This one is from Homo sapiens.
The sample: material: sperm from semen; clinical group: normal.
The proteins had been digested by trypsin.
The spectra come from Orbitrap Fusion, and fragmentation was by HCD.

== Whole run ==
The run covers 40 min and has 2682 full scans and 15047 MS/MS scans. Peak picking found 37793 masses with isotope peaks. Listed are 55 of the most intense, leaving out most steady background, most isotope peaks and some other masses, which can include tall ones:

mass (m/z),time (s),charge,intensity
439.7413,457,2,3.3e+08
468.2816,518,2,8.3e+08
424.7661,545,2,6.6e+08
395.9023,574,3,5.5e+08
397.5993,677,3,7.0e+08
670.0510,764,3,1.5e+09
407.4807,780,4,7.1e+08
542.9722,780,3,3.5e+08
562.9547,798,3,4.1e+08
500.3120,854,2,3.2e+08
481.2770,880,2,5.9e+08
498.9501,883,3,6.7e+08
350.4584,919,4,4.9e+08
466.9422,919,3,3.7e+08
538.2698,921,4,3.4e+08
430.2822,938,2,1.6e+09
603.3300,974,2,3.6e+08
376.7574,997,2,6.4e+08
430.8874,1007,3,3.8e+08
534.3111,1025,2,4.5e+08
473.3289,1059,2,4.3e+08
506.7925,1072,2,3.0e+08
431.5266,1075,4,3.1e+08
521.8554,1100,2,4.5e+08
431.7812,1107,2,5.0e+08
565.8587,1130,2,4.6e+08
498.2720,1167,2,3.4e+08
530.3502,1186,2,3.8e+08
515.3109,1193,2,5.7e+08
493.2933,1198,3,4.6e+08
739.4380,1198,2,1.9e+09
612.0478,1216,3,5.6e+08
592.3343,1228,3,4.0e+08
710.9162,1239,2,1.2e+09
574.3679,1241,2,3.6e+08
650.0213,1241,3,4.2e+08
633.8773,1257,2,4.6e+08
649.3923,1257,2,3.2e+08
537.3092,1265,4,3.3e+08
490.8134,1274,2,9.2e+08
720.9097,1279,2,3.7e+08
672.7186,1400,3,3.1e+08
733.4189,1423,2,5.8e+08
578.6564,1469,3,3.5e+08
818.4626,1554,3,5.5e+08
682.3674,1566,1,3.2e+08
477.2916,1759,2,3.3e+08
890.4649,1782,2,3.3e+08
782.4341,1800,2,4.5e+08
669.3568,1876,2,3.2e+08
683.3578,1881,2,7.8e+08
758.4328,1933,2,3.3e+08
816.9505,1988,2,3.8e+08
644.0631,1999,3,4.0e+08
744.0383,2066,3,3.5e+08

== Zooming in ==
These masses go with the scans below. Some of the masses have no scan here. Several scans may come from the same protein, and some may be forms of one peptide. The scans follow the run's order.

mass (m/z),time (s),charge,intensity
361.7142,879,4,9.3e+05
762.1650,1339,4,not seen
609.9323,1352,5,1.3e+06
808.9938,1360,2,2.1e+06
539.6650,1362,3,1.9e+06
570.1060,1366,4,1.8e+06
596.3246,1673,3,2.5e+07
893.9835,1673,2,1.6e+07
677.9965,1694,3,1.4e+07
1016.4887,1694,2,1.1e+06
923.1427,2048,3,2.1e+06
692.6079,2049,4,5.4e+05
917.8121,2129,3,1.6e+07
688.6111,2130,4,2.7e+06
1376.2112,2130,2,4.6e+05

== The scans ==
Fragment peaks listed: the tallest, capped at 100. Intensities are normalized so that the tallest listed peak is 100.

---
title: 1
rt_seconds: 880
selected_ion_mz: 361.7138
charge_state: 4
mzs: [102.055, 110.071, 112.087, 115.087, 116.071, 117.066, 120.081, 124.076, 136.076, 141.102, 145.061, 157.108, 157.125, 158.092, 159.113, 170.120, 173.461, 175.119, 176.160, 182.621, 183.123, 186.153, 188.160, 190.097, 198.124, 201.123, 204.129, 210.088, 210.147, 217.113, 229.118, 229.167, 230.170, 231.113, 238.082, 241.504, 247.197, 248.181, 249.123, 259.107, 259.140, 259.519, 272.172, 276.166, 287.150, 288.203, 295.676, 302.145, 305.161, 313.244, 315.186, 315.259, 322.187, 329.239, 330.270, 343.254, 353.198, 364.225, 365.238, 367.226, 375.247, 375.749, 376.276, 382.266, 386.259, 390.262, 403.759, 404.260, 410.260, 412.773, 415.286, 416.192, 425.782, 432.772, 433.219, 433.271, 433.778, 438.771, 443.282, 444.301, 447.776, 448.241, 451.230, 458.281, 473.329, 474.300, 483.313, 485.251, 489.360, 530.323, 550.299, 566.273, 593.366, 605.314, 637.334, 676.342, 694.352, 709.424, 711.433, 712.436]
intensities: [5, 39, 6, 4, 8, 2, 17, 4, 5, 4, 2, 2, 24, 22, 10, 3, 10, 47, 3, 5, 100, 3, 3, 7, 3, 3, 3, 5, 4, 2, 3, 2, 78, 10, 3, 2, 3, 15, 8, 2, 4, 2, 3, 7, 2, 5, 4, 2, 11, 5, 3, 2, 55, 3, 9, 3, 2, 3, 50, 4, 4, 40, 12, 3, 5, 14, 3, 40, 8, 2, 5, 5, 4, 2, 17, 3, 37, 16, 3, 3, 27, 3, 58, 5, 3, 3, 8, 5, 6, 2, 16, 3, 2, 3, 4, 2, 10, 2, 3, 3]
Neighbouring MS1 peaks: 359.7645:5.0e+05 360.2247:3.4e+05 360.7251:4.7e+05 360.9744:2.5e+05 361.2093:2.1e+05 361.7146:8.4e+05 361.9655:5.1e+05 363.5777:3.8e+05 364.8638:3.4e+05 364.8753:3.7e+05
Peak annotations:
y(1) +R 175.119
y(2) +F 322.187
y(3) +E 451.230
y(4) +V 550.299
y(5) +S 637.334
y(6) +G 694.352
b(2)^2 +[+229.1629]-YK[+229.1629] 375.749
b(3)^2 +G 404.260
b(4)^2 +S 447.776
y(1)-H2O 157.108
y(1)-NH3 158.092
y(2)-NH3 305.161
y(3)-H2O 433.219
y(3)-H2O^2 217.113
y(6)-H2O 676.342
b(4)-H2O^2 438.771
a(1) 365.238
internal GS-CO 117.066
internal GS 145.061
internal VE-CO 201.123
internal VE 229.118
internal K[+229.1629]G 415.286
Imm-E 102.055
Imm-R-NH3 112.087
Imm-F 120.081
Imm-Y 136.076
intact tag 230.170
Suggested sequence: [+229.1629]-YK[+229.1629]GSVEFR [99%]

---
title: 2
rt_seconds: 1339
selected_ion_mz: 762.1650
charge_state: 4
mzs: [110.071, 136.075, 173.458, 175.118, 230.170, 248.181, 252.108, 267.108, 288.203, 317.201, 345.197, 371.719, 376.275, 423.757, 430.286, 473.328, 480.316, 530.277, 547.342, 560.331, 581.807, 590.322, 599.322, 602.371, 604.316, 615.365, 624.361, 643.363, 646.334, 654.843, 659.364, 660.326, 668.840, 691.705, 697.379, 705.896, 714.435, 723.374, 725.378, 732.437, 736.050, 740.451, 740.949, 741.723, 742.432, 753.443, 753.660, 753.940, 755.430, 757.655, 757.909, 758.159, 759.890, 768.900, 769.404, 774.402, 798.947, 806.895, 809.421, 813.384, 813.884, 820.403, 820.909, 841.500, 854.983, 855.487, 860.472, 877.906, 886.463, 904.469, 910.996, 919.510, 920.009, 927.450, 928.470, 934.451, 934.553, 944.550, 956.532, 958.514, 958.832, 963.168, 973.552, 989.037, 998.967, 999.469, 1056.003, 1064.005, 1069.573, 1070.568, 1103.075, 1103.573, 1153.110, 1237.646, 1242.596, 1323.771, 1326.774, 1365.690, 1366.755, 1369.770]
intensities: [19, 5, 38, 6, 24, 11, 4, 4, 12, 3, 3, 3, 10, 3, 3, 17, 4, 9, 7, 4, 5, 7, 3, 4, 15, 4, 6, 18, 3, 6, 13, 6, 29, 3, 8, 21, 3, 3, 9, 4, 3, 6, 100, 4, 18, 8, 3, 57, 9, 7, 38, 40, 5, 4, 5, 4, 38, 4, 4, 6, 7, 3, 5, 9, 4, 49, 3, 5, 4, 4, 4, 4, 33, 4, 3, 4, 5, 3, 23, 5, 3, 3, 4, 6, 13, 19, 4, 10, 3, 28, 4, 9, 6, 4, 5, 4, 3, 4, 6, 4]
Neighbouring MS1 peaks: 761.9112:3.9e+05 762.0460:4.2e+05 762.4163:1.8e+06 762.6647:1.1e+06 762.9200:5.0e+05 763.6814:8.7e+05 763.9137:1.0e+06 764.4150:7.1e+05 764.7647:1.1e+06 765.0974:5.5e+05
Peak annotations:
y(1) +K[+229.1629] 376.275
y(2) +P 473.328
y(3) +E 602.371
y(4)^2 +K[+229.1629] 480.316
y(5)^2 +C[+57.0215] 560.331
y(6)^2 +Q 624.361
y(7)^2 +Y 705.896
y(8)^2 +V 755.430
y(9)^2 +S 798.947
y(10)^2 +I 855.487
y(11)^2 +E 920.009
y(12)^3 +H 659.364
y(13)^3 +N 697.379
y(14)^2 +D 1103.075
b(1) +[+229.1629]-N[+0.9840] 345.197
b(3) +GQ 530.277
b(4) +L 643.363
b(5) +V 742.432
b(6) +V 841.500
b(7) +D 956.532
b(8) +N 1070.568
b(9)^2 +H 604.316
b(10)^2 +E 668.840
b(11)^2 +I 725.378
b(12)^2 +S 768.900
y(6)-H2O^2 615.365
y(11)-H2O^2 910.996
b(10)-NH3^2 660.326
b(12)-H2O^2 759.890
b(13)-H2O^2 809.421
a(1) 317.201
a(5) 714.435
parent-H2O^4 757.655
parent-NH3^4 757.909
internal NH 252.108
internal HE 267.108
Imm-H 110.071
Imm-Y 136.075
intact tag 230.170
parent-NH3^4 iso1 758.159
b(12)^2 iso1 769.404
y(14)^2 iso1 1103.573
Suggested sequence: [+229.1629]-N[+0.9840]GQLVVDNHEISVYQC[+57.0215]K[+229.1629]EPK[+229.1629] [99%]

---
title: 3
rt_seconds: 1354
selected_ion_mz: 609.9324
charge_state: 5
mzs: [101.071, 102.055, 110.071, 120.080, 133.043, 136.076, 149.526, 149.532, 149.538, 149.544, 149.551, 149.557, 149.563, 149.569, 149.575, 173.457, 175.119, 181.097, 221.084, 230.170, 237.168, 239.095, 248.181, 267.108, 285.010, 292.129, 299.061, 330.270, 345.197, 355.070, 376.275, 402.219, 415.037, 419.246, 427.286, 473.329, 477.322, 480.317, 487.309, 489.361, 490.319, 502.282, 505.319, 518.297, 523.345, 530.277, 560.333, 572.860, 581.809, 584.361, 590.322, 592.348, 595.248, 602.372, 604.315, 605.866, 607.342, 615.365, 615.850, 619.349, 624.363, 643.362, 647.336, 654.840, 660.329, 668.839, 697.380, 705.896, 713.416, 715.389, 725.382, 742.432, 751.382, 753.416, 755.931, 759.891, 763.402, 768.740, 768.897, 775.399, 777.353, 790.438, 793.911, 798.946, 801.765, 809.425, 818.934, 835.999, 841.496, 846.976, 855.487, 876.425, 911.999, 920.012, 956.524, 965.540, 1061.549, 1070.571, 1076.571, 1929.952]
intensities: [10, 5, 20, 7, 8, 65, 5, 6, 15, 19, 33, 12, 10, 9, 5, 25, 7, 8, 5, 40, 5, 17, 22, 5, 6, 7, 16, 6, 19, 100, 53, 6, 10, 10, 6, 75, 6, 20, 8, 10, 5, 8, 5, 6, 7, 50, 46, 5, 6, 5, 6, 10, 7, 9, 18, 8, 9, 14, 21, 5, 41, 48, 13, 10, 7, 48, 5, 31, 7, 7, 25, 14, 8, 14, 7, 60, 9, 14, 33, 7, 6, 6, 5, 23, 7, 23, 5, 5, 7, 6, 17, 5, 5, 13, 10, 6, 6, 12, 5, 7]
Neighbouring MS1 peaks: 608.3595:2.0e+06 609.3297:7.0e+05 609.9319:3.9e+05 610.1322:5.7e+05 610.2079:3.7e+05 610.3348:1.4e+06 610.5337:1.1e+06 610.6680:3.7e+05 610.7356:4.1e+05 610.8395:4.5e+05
The same neutral mass as scan 2, at another charge and at about the same time. Recurring here: scan 2's y(4)^2, y(5)^2, y(6)^2, y(7)^2, y(9)^2, y(10)^2, y(11)^2 and y(13)^3.
Peak annotations:
y(1) +K[+229.1629] 376.275
y(2) +P 473.329
y(2)^2 237.168
y(3) +E 602.372
y(4)^2 +K[+229.1629] 480.317
y(5)^2 +C[+57.0215] 560.333
y(6)^2 +Q 624.363
y(7)^2 +Y 705.896
y(9)^2 +SV 798.946
y(10)^2 +I 855.487
y(11)^2 +E 920.012
y(13)^3 +NH 697.380
y(15)^3 +VD 768.740
y(16)^3 +V 801.765
b(1) +[+229.1629]-N[+0.9840] 345.197
b(2) +G 402.219
b(3) +Q 530.277
b(4) +L 643.362
b(5) +V 742.432
b(6) +V 841.496
b(7) +D 956.524
b(8) +N 1070.571
b(9)^2 +H 604.315
b(10)^2 +E 668.839
b(11)^2 +I 725.382
b(12)^2 +S 768.897
y(3)-H2O 584.361
y(6)-NH3^2 615.850
y(9)-NH3^2 790.438
y(10)-NH3^2 846.976
b(10)-NH3^2 660.329
b(12)-H2O^2 759.891
b(13)-H2O^2 809.425
a(3) 502.282
a(4) 615.365
internal HE 267.108
internal YQ 292.129
internal K[+229.1629]E 487.309
internal C[+57.0215]K[+229.1629] 518.297
internal C[+57.0215]K[+229.1629]E 647.336
internal QC[+57.0215]K[+229.1629]E 775.399
Imm-Q 101.071
Imm-E 102.055
Imm-H 110.071
Imm-C(cam) 133.043
Imm-Y 136.076
intact tag 230.170
Suggested sequence: [+229.1629]-N[+0.9840]GQLVVDNHEISVYQC[+57.0215]K[+229.1629]EPK[+229.1629] [99%]

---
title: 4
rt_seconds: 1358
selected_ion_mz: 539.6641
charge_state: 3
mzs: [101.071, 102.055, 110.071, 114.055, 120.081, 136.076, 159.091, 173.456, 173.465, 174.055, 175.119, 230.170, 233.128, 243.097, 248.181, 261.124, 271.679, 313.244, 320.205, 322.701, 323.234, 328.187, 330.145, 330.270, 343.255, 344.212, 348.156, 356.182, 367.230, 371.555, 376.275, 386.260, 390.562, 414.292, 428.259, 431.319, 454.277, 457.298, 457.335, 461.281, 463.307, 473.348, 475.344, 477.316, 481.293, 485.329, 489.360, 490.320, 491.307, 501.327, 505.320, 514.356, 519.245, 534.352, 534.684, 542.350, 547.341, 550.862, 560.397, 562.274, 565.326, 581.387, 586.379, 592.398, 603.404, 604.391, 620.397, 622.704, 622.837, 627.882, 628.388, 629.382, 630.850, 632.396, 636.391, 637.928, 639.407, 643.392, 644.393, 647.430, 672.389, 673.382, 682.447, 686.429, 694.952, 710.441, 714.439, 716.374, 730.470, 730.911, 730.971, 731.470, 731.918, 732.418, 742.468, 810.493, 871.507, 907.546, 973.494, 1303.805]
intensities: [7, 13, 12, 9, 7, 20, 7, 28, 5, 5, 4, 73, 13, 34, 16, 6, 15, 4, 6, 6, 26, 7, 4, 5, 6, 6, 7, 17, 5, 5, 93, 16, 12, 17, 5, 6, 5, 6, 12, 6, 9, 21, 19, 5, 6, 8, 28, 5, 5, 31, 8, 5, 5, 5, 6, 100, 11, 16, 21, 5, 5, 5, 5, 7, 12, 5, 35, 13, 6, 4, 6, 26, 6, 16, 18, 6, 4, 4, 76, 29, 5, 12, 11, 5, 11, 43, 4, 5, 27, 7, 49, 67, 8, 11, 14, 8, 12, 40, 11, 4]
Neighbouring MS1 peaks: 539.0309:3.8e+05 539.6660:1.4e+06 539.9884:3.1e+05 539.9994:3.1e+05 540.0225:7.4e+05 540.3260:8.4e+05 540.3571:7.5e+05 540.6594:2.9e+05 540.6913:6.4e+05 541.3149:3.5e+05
Peak annotations:
y(1) +K[+229.1629] 376.275
y(2) +I 489.360
y(3) +A 560.397
y(4) +S 647.430
y(5) +Y 810.493
y(6) +P 907.546
y(6)^2 454.277
b(1) +[+229.1629]-L 343.255
b(2) +A 414.292
b(3) +Q 542.350
b(4) +P 639.407
b(5) +A 710.441
a(3) 514.356
a(5) 682.447
internal PYS-H2O 330.145
internal PYS 348.156
Imm-Q 101.071
Imm-Y 136.076
intact tag 230.170
Suggested sequence: [+229.1629]-LAQPAPYSAIK[+229.1629] [99%]

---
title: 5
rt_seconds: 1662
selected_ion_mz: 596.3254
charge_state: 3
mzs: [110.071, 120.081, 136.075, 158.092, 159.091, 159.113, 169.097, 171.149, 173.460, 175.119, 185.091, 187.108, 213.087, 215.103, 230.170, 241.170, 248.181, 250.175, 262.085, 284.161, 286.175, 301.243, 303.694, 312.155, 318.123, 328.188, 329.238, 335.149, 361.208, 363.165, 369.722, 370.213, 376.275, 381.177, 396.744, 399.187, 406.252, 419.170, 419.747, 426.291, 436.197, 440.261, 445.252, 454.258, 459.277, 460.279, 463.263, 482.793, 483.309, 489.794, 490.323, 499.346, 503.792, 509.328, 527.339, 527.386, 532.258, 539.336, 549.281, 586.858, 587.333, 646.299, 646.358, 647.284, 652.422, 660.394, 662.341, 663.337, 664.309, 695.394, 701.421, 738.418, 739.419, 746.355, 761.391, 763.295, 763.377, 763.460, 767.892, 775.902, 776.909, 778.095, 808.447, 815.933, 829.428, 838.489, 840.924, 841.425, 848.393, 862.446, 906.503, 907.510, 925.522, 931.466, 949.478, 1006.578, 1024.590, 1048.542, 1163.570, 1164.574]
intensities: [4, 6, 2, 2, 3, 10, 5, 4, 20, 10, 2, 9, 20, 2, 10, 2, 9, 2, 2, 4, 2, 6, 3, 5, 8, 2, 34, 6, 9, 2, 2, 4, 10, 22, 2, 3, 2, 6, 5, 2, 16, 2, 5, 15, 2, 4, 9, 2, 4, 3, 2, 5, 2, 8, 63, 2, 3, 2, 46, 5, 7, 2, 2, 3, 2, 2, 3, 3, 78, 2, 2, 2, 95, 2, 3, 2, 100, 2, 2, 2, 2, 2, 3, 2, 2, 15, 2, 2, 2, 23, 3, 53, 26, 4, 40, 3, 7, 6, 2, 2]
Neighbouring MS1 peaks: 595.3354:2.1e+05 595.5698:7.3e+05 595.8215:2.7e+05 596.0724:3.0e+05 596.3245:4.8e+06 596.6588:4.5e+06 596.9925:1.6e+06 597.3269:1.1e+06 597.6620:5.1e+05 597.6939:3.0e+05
Peak annotations:
y(1) +R 175.119
y(2) +C[+57.0215] 335.149
y(3) +T 436.197
y(4) +L 549.281
y(5) +D 664.309
y(6) +V 763.377
y(7) +V 862.446
y(8) +S 949.478
y(9) +V 1048.542
y(10) +D 1163.570
b(1) +[+229.1629]-V 329.238
b(2) +P 426.291
b(3) +T 527.339
b(5) +PD 739.419
b(6) +V 838.489
b(7) +S 925.522
b(8) +V 1024.590
y(1)-NH3 158.092
y(2)-NH3 318.123
y(3)-NH3 419.170
y(4)-NH3 532.258
y(5)-H2O 646.299
y(5)-NH3 647.284
y(6)-NH3 746.355
y(8)-H2O 931.466
b(3)-H2O 509.328
b(7)-H2O 907.510
b(8)-H2O 1006.578
a(1) 301.243
a(3) 499.346
internal VS-CO 159.113
internal VS-H2O 169.097
internal PD-CO 185.091
internal VS 187.108
internal PD 213.087
internal DV 215.103
internal TC[+57.0215] 262.085
internal VSV 286.175
internal PDV 312.155
internal VDL 328.188
internal PDVS 399.187
intact tag 230.170
y(10) iso1 1164.574
Suggested sequence: [+229.1629]-VPTPDVSVVDLTC[+57.0215]R [99%]

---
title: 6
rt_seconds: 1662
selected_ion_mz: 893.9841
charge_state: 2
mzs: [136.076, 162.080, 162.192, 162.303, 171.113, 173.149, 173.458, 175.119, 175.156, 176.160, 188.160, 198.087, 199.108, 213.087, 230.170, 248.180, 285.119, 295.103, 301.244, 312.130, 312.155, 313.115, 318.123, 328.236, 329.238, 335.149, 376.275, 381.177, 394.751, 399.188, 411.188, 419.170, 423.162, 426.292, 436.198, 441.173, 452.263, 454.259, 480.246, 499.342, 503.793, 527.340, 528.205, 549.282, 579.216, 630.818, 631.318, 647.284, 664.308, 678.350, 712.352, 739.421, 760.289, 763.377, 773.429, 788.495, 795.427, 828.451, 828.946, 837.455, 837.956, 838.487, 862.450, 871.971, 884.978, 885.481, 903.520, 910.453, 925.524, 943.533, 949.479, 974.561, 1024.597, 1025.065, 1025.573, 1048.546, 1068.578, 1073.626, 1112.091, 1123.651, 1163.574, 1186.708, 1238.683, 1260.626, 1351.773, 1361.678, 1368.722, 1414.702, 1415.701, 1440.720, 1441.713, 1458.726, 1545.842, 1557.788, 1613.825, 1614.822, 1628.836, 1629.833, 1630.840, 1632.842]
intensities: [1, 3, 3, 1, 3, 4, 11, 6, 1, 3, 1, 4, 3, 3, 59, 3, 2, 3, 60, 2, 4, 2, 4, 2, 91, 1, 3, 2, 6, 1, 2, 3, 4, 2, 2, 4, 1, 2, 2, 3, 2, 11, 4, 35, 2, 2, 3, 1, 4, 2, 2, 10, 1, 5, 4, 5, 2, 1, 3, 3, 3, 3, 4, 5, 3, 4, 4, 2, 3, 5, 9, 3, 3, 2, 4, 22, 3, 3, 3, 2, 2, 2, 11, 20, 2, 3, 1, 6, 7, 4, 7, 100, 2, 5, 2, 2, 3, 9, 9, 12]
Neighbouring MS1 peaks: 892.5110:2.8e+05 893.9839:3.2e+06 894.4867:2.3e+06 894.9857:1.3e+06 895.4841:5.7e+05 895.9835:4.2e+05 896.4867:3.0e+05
The same neutral mass as scan 5, in a different charge state and at about the same time. Recurring here: scan 5's y(3), y(4), y(5), y(6), y(7), y(8), y(9) and y(10).
Peak annotations:
y(1) +R 175.119
y(2) +C[+57.0215] 335.149
y(3) +T 436.198
y(4) +L 549.282
y(5) +D 664.308
y(6) +V 763.377
y(7) +V 862.450
y(8) +S 949.479
y(9) +V 1048.546
y(10) +D 1163.574
y(11) +P 1260.626
y(11)^2 630.818
y(12) +T 1361.678
y(13) +P 1458.726
b(1) +[+229.1629]-V 329.238
b(2) +P 426.292
b(3) +T 527.340
b(5) +PD 739.421
b(6) +V 838.487
b(7) +S 925.524
b(8) +V 1024.597
b(9) +V 1123.651
b(10) +D 1238.683
b(11) +L 1351.773
y(2)-NH3 318.123
y(3)-NH3 419.170
y(5)-NH3 647.284
y(13)-H2O 1440.720
y(13)-NH3 1441.713
a(1) 301.244
a(3) 499.342
parent-H2O^2 884.978
internal PT-CO 171.113
internal PT 199.108
internal PD 213.087
internal PDV 312.155
internal PDVS 399.188
internal PTPD 411.188
intact tag 230.170
y(11)^2 iso1 631.318
parent-H2O^2 iso1 885.481
Suggested sequence: [+229.1629]-VPTPDVSVVDLTC[+57.0215]R [99%]

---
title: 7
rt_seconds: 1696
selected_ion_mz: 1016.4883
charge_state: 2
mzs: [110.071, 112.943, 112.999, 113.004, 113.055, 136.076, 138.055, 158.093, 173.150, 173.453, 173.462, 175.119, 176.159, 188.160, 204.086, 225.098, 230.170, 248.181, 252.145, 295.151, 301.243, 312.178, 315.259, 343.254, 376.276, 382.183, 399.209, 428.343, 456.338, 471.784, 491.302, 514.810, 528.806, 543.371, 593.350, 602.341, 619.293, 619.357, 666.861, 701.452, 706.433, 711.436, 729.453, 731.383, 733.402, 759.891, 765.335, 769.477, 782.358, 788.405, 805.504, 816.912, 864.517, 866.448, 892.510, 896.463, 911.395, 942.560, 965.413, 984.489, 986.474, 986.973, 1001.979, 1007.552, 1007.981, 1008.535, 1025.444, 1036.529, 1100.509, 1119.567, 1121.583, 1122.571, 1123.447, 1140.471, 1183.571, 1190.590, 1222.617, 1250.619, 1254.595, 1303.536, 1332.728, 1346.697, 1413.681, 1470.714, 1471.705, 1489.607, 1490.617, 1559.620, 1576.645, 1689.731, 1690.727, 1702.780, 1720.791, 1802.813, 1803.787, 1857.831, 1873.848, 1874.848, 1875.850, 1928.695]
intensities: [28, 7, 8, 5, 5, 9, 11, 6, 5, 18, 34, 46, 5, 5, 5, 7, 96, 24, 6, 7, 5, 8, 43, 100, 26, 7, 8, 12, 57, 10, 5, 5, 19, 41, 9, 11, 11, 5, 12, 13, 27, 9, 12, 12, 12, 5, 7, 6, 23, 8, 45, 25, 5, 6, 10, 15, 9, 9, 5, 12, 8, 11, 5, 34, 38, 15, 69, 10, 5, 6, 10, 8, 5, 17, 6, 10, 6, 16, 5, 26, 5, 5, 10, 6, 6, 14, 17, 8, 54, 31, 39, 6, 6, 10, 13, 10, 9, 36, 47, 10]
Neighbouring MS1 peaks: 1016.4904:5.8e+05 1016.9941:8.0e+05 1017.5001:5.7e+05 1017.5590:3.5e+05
Peak annotations:
y(1) +R 175.119
y(2) +H 312.178
y(3) +S 399.209
y(5) +GY 619.293
y(6) +Y 782.358
y(7) +E 911.395
y(8) +N 1025.444
y(9) +D 1140.471
y(10) +Y 1303.536
y(11) +W 1489.607
y(12) +S 1576.645
y(13) +I 1689.731
b(1) +[+229.1629]-L 343.254
b(2) +I 456.338
b(3) +S 543.371
b(4) +W 729.453
b(5) +Y 892.510
b(6) +D 1007.552
b(7) +N 1121.583
b(8) +E 1250.619
b(9) +Y 1413.681
b(10) +G 1470.714
b(12) +YS 1720.791
y(1)-NH3 158.093
y(2)-NH3 295.151
y(3)-NH3 382.183
y(6)-NH3 765.335
y(9)-NH3 1123.447
y(12)-NH3 1559.620
b(4)-H2O 711.436
b(12)-H2O 1702.780
a(1) 315.259
a(2) 428.343
a(4) 701.452
a(5) 864.517
parent-NH3^2 1007.981
internal SH 225.098
Imm-H 110.071
Imm-Y 136.076
intact tag 230.170
b(10) iso1 1471.705
y(11) iso1 1490.617
y(13) iso1 1690.727
Suggested sequence: [+229.1629]-LISWYDNEYGYSHR [99%]

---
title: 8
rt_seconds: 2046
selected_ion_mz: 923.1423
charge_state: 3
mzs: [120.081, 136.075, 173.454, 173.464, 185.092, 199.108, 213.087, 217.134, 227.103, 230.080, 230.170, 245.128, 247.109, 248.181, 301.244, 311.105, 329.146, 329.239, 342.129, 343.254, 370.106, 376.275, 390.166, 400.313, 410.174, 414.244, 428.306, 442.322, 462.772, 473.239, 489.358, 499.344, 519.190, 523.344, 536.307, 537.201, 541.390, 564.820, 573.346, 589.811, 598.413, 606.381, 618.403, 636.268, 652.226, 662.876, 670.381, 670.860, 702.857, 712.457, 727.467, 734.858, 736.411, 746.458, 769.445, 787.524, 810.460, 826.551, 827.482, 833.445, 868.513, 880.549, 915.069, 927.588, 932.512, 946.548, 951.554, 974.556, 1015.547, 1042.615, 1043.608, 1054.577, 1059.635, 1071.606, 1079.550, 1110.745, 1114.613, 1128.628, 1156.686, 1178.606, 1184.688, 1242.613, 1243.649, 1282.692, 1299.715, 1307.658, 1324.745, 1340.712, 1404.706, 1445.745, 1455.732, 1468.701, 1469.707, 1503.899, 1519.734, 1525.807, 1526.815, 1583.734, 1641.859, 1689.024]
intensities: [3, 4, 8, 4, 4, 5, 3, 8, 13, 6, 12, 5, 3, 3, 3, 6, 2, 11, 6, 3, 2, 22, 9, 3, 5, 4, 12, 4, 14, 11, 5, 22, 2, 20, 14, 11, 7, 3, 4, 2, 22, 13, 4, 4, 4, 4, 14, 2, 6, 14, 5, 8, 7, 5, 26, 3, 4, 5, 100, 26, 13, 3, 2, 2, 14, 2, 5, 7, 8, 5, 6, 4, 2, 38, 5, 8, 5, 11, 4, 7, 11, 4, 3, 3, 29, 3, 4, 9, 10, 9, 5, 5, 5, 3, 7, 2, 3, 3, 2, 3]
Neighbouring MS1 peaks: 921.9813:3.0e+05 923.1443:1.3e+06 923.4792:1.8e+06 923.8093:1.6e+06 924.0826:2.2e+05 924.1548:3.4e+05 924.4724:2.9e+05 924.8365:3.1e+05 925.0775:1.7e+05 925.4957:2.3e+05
Peak annotations:
y(1) +K[+229.1629] 376.275
y(2) +F 523.344
y(3) +M[+15.9949] 670.381
y(4) +Y 833.445
y(5) +V 932.512
y(6) +M[+15.9949] 1079.550
y(7) +Y 1242.613
y(9) +PE 1468.701
y(9)^2 734.858
y(10) +D 1583.734
b(1) +[+229.1629]-V 329.239
b(2) +V 428.306
b(3) +A 499.344
b(4) +V 598.413
b(5) +N 712.457
b(6) +D 827.482
b(8) +PF 1071.606
b(9) +I 1184.688
b(10) +D 1299.715
b(12) +PE 1525.807
y(3)-CH4SO 606.381
y(4)-CH4SO 769.445
y(5)-CH4SO 868.513
y(6)-CH4SO 1015.547
y(7)-CH4SO 1178.606
y(8)-CH4SO 1307.658
y(9)-CH4SO 1404.706
y(9)-CH4SO^2 702.857
y(10)-CH4SO 1519.734
b(6)-NH3 810.460
b(8)-NH3 1054.577
b(10)-NH3 1282.692
a(1) 301.244
a(2) 400.313
a(8) 1043.608
a(9) 1156.686
internal DP-CO 185.092
internal PE-CO 199.108
internal DP 213.087
internal PF-CO 217.134
internal PE 227.103
internal PF 245.128
internal M[+15.9949]V 247.109
internal YM[+15.9949] 311.105
internal VND 329.146
internal DPE 342.129
internal PEY 390.166
internal YM[+15.9949]V 410.174
internal DPFI 473.239
internal PEYM[+15.9949] 537.201
internal PEYM[+15.9949]V 636.268
Imm-F 120.081
Imm-Y 136.075
intact tag 230.170
y(9) iso1 1469.707
b(12) iso1 1526.815
Suggested sequence: [+229.1629]-VVAVNDPFIDPEYM[+15.9949]VYM[+15.9949]FK[+229.1629] [99%]

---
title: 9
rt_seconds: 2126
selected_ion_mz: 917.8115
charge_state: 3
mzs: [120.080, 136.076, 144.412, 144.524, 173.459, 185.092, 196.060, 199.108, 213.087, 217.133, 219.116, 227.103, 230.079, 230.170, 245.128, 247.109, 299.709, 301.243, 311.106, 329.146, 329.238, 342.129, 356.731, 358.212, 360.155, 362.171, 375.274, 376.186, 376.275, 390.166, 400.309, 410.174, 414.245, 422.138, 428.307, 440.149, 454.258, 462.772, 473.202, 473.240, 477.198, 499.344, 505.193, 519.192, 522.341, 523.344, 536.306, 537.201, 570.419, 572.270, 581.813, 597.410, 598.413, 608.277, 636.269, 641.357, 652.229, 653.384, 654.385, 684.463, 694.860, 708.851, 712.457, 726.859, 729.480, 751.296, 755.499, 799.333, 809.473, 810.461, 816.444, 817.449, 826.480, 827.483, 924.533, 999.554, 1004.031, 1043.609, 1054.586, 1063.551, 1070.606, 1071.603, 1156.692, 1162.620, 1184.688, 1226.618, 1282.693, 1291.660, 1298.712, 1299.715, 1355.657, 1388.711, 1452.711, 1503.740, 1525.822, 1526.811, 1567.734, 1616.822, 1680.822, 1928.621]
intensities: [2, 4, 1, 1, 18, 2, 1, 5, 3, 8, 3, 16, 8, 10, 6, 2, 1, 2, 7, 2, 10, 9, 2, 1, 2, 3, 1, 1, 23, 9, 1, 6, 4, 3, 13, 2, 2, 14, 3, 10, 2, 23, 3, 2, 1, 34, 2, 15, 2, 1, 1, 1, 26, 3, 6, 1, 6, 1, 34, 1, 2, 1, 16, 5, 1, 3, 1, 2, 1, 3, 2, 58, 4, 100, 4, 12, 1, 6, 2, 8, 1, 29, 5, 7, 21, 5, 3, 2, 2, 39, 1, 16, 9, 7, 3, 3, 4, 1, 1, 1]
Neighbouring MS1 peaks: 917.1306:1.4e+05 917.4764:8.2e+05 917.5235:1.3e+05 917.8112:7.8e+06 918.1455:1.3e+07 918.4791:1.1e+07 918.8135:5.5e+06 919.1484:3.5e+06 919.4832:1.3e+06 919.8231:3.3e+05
Compared with scan 8, this peptide measures about 15.99 Da lighter. Shared peaks include that scan's b(5), b(6), b(8), b(9), b(10), b(12), y(1) and y(2). Shifted by that mass: scan 8's y(3) to 654.385, y(4) to 817.449, y(6) to 1063.551, y(7) to 1226.618, y(9) to 1452.711.
Peak annotations:
y(1) +K[+229.1629] 376.275
y(2) +F 523.344
y(3) +M 654.385
y(4) +Y 817.449
y(6) +M[+15.9949]V 1063.551
y(7) +Y 1226.618
y(8) +E 1355.657
y(9) +P 1452.711
y(9)^2 726.859
y(10) +D 1567.734
y(11) +I 1680.822
b(1) +[+229.1629]-V 329.238
b(2) +V 428.307
b(3) +A 499.344
b(4) +V 598.413
b(5) +N 712.457
b(6) +D 827.483
b(7) +P 924.533
b(8) +F 1071.603
b(9) +I 1184.688
b(10) +D 1299.715
b(12) +PE 1525.822
y(6)-CH4SO 999.554
y(7)-CH4SO 1162.620
y(8)-CH4SO 1291.660
y(9)-CH4SO 1388.711
y(9)-CH4SO^2 694.860
y(10)-CH4SO 1503.740
y(11)-CH4SO 1616.822
b(6)-H2O 809.473
b(6)-NH3 810.461
b(8)-NH3 1054.586
b(10)-NH3 1282.693
a(1) 301.243
a(2) 400.309
a(4) 570.419
a(5) 684.463
a(8) 1043.609
a(9) 1156.692
internal DP-CO 185.092
internal PE-CO 199.108
internal DP 213.087
internal PF-CO 217.133
internal M[+15.9949]V-CO 219.116
internal PE 227.103
internal ND 230.079
internal PF 245.128
internal M[+15.9949]V 247.109
internal YM[+15.9949] 311.106
internal VND 329.146
internal DPE 342.129
internal PFI 358.212
internal DPF 360.155
internal FID 376.186
internal PEY 390.166
internal YM[+15.9949]V 410.174
internal EYM[+15.9949]-H2O 422.138
internal EYM[+15.9949] 440.149
internal DPFI 473.240
internal DPEY 505.193
internal PEYM[+15.9949] 537.201
internal PEYM[+15.9949]V 636.269
internal PEYM[+15.9949]VY 799.333
Imm-F 120.080
Imm-Y 136.076
intact tag 230.170
Suggested sequence: [+229.1629]-VVAVNDPFIDPEYM[+15.9949]VYMFK[+229.1629] [99%]

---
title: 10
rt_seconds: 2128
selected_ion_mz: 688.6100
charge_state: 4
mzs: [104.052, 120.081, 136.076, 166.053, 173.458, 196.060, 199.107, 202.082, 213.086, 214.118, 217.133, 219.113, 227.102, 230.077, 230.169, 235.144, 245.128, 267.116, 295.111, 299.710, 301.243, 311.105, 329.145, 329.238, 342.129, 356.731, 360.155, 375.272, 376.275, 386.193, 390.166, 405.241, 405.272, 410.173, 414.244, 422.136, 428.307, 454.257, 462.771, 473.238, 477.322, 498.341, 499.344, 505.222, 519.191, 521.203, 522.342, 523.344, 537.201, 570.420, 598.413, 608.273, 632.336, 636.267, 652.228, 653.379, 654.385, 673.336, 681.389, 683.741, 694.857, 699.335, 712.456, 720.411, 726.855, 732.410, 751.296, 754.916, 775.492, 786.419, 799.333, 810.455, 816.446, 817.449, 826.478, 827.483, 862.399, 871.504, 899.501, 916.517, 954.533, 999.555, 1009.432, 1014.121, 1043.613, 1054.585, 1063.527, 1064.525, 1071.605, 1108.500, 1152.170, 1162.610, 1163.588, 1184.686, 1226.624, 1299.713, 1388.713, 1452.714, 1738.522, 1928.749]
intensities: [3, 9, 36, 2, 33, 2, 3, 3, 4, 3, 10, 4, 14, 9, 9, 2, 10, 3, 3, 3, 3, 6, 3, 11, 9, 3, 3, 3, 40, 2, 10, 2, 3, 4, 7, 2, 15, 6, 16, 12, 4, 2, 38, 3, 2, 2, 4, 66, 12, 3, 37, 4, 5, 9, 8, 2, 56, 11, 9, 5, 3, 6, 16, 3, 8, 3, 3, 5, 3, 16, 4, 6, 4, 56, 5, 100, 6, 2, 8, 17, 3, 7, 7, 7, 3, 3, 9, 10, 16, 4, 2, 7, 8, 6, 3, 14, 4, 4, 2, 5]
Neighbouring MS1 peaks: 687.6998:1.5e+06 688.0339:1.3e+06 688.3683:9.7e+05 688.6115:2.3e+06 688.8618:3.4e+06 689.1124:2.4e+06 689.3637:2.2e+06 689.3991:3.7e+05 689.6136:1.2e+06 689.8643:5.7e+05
Same neutral mass as scan 9, at another charge and at about the same time. Shared peaks include scan 9's b(10), y(1), y(2), y(3), y(4), y(7), y(9) and y(9)^2.
Peak annotations:
y(1) +K[+229.1629] 376.275
y(2) +F 523.344
y(3) +M 654.385
y(4) +Y 817.449
y(5) +V 916.517
y(7) +YM[+15.9949] 1226.624
y(9) +PE 1452.714
y(9)^2 726.855
b(1) +[+229.1629]-V 329.238
b(2) +V 428.307
b(3) +A 499.344
b(4) +V 598.413
b(5) +N 712.456
b(6) +D 827.483
b(8) +PF 1071.605
b(9) +I 1184.686
b(10) +D 1299.713
y(6)-CH4SO 999.555
y(7)-CH4SO 1162.610
y(9)-CH4SO 1388.713
y(9)-CH4SO^2 694.857
b(6)-NH3 810.455
b(8)-NH3 1054.585
a(1) 301.243
a(4) 570.420
a(8) 1043.613
internal PE-CO 199.107
internal ND-CO 202.082
internal DP 213.086
internal VN 214.118
internal PF-CO 217.133
internal PE 227.102
internal ND 230.077
internal PF 245.128
internal YM-CO 267.116
internal YM 295.111
internal YM[+15.9949] 311.105
internal VND 329.145
internal DPE 342.129
internal DPF 360.155
internal PEY 390.166
internal YM[+15.9949]V 410.173
internal DPFI 473.238
internal PEYM[+15.9949] 537.201
internal PEYM[+15.9949]V 636.267
internal PFIDPE 699.335
internal PEYM[+15.9949]VY 799.333
Imm-M 104.052
Imm-F 120.081
Imm-Y 136.076
intact tag 230.169
Suggested sequence: [+229.1629]-VVAVNDPFIDPEYM[+15.9949]VYMFK[+229.1629] [99%]

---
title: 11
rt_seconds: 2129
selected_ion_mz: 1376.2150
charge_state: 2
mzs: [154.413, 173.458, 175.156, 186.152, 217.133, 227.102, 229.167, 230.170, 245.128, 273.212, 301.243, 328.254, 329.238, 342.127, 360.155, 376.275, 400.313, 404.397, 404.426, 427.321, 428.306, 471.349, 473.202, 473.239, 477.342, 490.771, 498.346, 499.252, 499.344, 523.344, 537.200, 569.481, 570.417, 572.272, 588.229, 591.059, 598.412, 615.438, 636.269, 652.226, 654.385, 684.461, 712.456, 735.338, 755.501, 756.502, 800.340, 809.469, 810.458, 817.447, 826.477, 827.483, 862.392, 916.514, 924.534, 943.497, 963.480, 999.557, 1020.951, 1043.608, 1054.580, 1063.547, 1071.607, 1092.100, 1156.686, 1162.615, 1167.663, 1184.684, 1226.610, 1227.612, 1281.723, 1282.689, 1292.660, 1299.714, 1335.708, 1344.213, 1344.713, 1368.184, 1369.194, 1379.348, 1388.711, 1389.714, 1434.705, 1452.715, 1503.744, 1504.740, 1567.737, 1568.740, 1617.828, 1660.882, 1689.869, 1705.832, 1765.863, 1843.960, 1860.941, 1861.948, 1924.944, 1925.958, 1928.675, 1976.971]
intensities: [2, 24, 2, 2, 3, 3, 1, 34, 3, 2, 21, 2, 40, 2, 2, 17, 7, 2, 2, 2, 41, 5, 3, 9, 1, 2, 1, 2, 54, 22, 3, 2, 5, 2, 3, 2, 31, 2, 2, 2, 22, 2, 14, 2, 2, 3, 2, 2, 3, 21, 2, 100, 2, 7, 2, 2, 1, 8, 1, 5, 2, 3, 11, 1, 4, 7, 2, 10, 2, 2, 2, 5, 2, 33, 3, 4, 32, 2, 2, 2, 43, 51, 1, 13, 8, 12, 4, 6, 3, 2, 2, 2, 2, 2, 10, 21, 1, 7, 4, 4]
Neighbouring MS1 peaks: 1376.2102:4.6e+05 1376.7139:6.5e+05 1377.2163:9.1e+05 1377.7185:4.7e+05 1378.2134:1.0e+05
Same neutral mass as scan 9, in a different charge state and at about the same time. The peaks in common include that scan's y(1), y(2), y(3), y(4), y(6), y(7), y(9) and y(10).
Peak annotations:
y(1) +K[+229.1629] 376.275
y(2) +F 523.344
y(3) +M 654.385
y(4) +Y 817.447
y(5) +V 916.514
y(6) +M[+15.9949] 1063.547
y(7) +Y 1226.610
y(9) +PE 1452.715
y(10) +D 1567.737
y(13) +PFI 1924.944
b(1) +[+229.1629]-V 329.238
b(2) +V 428.306
b(3) +A 499.344
b(4) +V 598.412
b(5) +N 712.456
b(6) +D 827.483
b(7) +P 924.534
b(8) +F 1071.607
b(9) +I 1184.684
b(10) +D 1299.714
y(6)-CH4SO 999.557
y(7)-CH4SO 1162.615
y(9)-CH4SO 1388.711
y(9)-H2O 1434.705
y(10)-CH4SO 1503.744
y(13)-CH4SO 1860.941
b(6)-H2O 809.469
b(6)-NH3 810.458
b(8)-NH3 1054.580
b(9)-NH3 1167.663
b(10)-NH3 1282.689
a(1) 301.243
a(2) 400.313
a(3) 471.349
a(4) 570.417
a(5) 684.461
a(8) 1043.608
a(9) 1156.686
parent-CH4SO^2 1344.213
internal PF-CO 217.133
internal PE 227.102
internal PF 245.128
internal DPE 342.127
internal DPF 360.155
internal DPFI 473.239
internal PEYM[+15.9949] 537.200
internal PEYM[+15.9949]V 636.269
intact tag 230.170
y(7) iso1 1227.612
y(9)-CH4SO iso1 1389.714
y(10)-CH4SO iso1 1504.740
y(10) iso1 1568.740
y(13)-CH4SO iso1 1861.948
Suggested sequence: [+229.1629]-VVAVNDPFIDPEYM[+15.9949]VYMFK[+229.1629] [99%]

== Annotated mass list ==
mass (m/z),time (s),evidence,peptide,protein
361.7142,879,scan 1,[+229.1629]-YK[+229.1629]GSVEFR,GAPDHS
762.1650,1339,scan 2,[+229.1629]-N[+0.9840]GQLVVDNHEISVYQC[+57.0215]K[+229.1629]EPK[+229.1629],GAPDHS
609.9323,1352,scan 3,[+229.1629]-N[+0.9840]GQLVVDNHEISVYQC[+57.0215]K[+229.1629]EPK[+229.1629],GAPDHS
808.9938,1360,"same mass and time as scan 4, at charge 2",[+229.1629]-LAQPAPYSAIK[+229.1629],GAPDHS
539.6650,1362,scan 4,[+229.1629]-LAQPAPYSAIK[+229.1629],GAPDHS
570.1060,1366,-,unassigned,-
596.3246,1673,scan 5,[+229.1629]-VPTPDVSVVDLTC[+57.0215]R,GAPDHS
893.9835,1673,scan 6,[+229.1629]-VPTPDVSVVDLTC[+57.0215]R,GAPDHS
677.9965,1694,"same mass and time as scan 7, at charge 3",[+229.1629]-LISWYDNEYGYSHR,GAPDHS
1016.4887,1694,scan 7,[+229.1629]-LISWYDNEYGYSHR,GAPDHS
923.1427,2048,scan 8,[+229.1629]-VVAVNDPFIDPEYM[+15.9949]VYM[+15.9949]FK[+229.1629],GAPDHS
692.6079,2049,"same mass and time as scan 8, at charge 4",[+229.1629]-VVAVNDPFIDPEYM[+15.9949]VYM[+15.9949]FK[+229.1629],GAPDHS
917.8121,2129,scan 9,[+229.1629]-VVAVNDPFIDPEYM[+15.9949]VYMFK[+229.1629],GAPDHS
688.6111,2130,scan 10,[+229.1629]-VVAVNDPFIDPEYM[+15.9949]VYMFK[+229.1629],GAPDHS
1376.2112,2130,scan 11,[+229.1629]-VVAVNDPFIDPEYM[+15.9949]VYMFK[+229.1629],GAPDHS

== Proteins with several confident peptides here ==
- Scans 1, 2, 3, 4, 5, 6, 7, 8, 9, 10 and 11: 6 peptides of Glyceraldehyde-3-phosphate dehydrogenase, testis-specific (GAPDHS, O14556). These scans cover residues 101-119, 127-154, 307-331 and 382-395 of its 408 residues.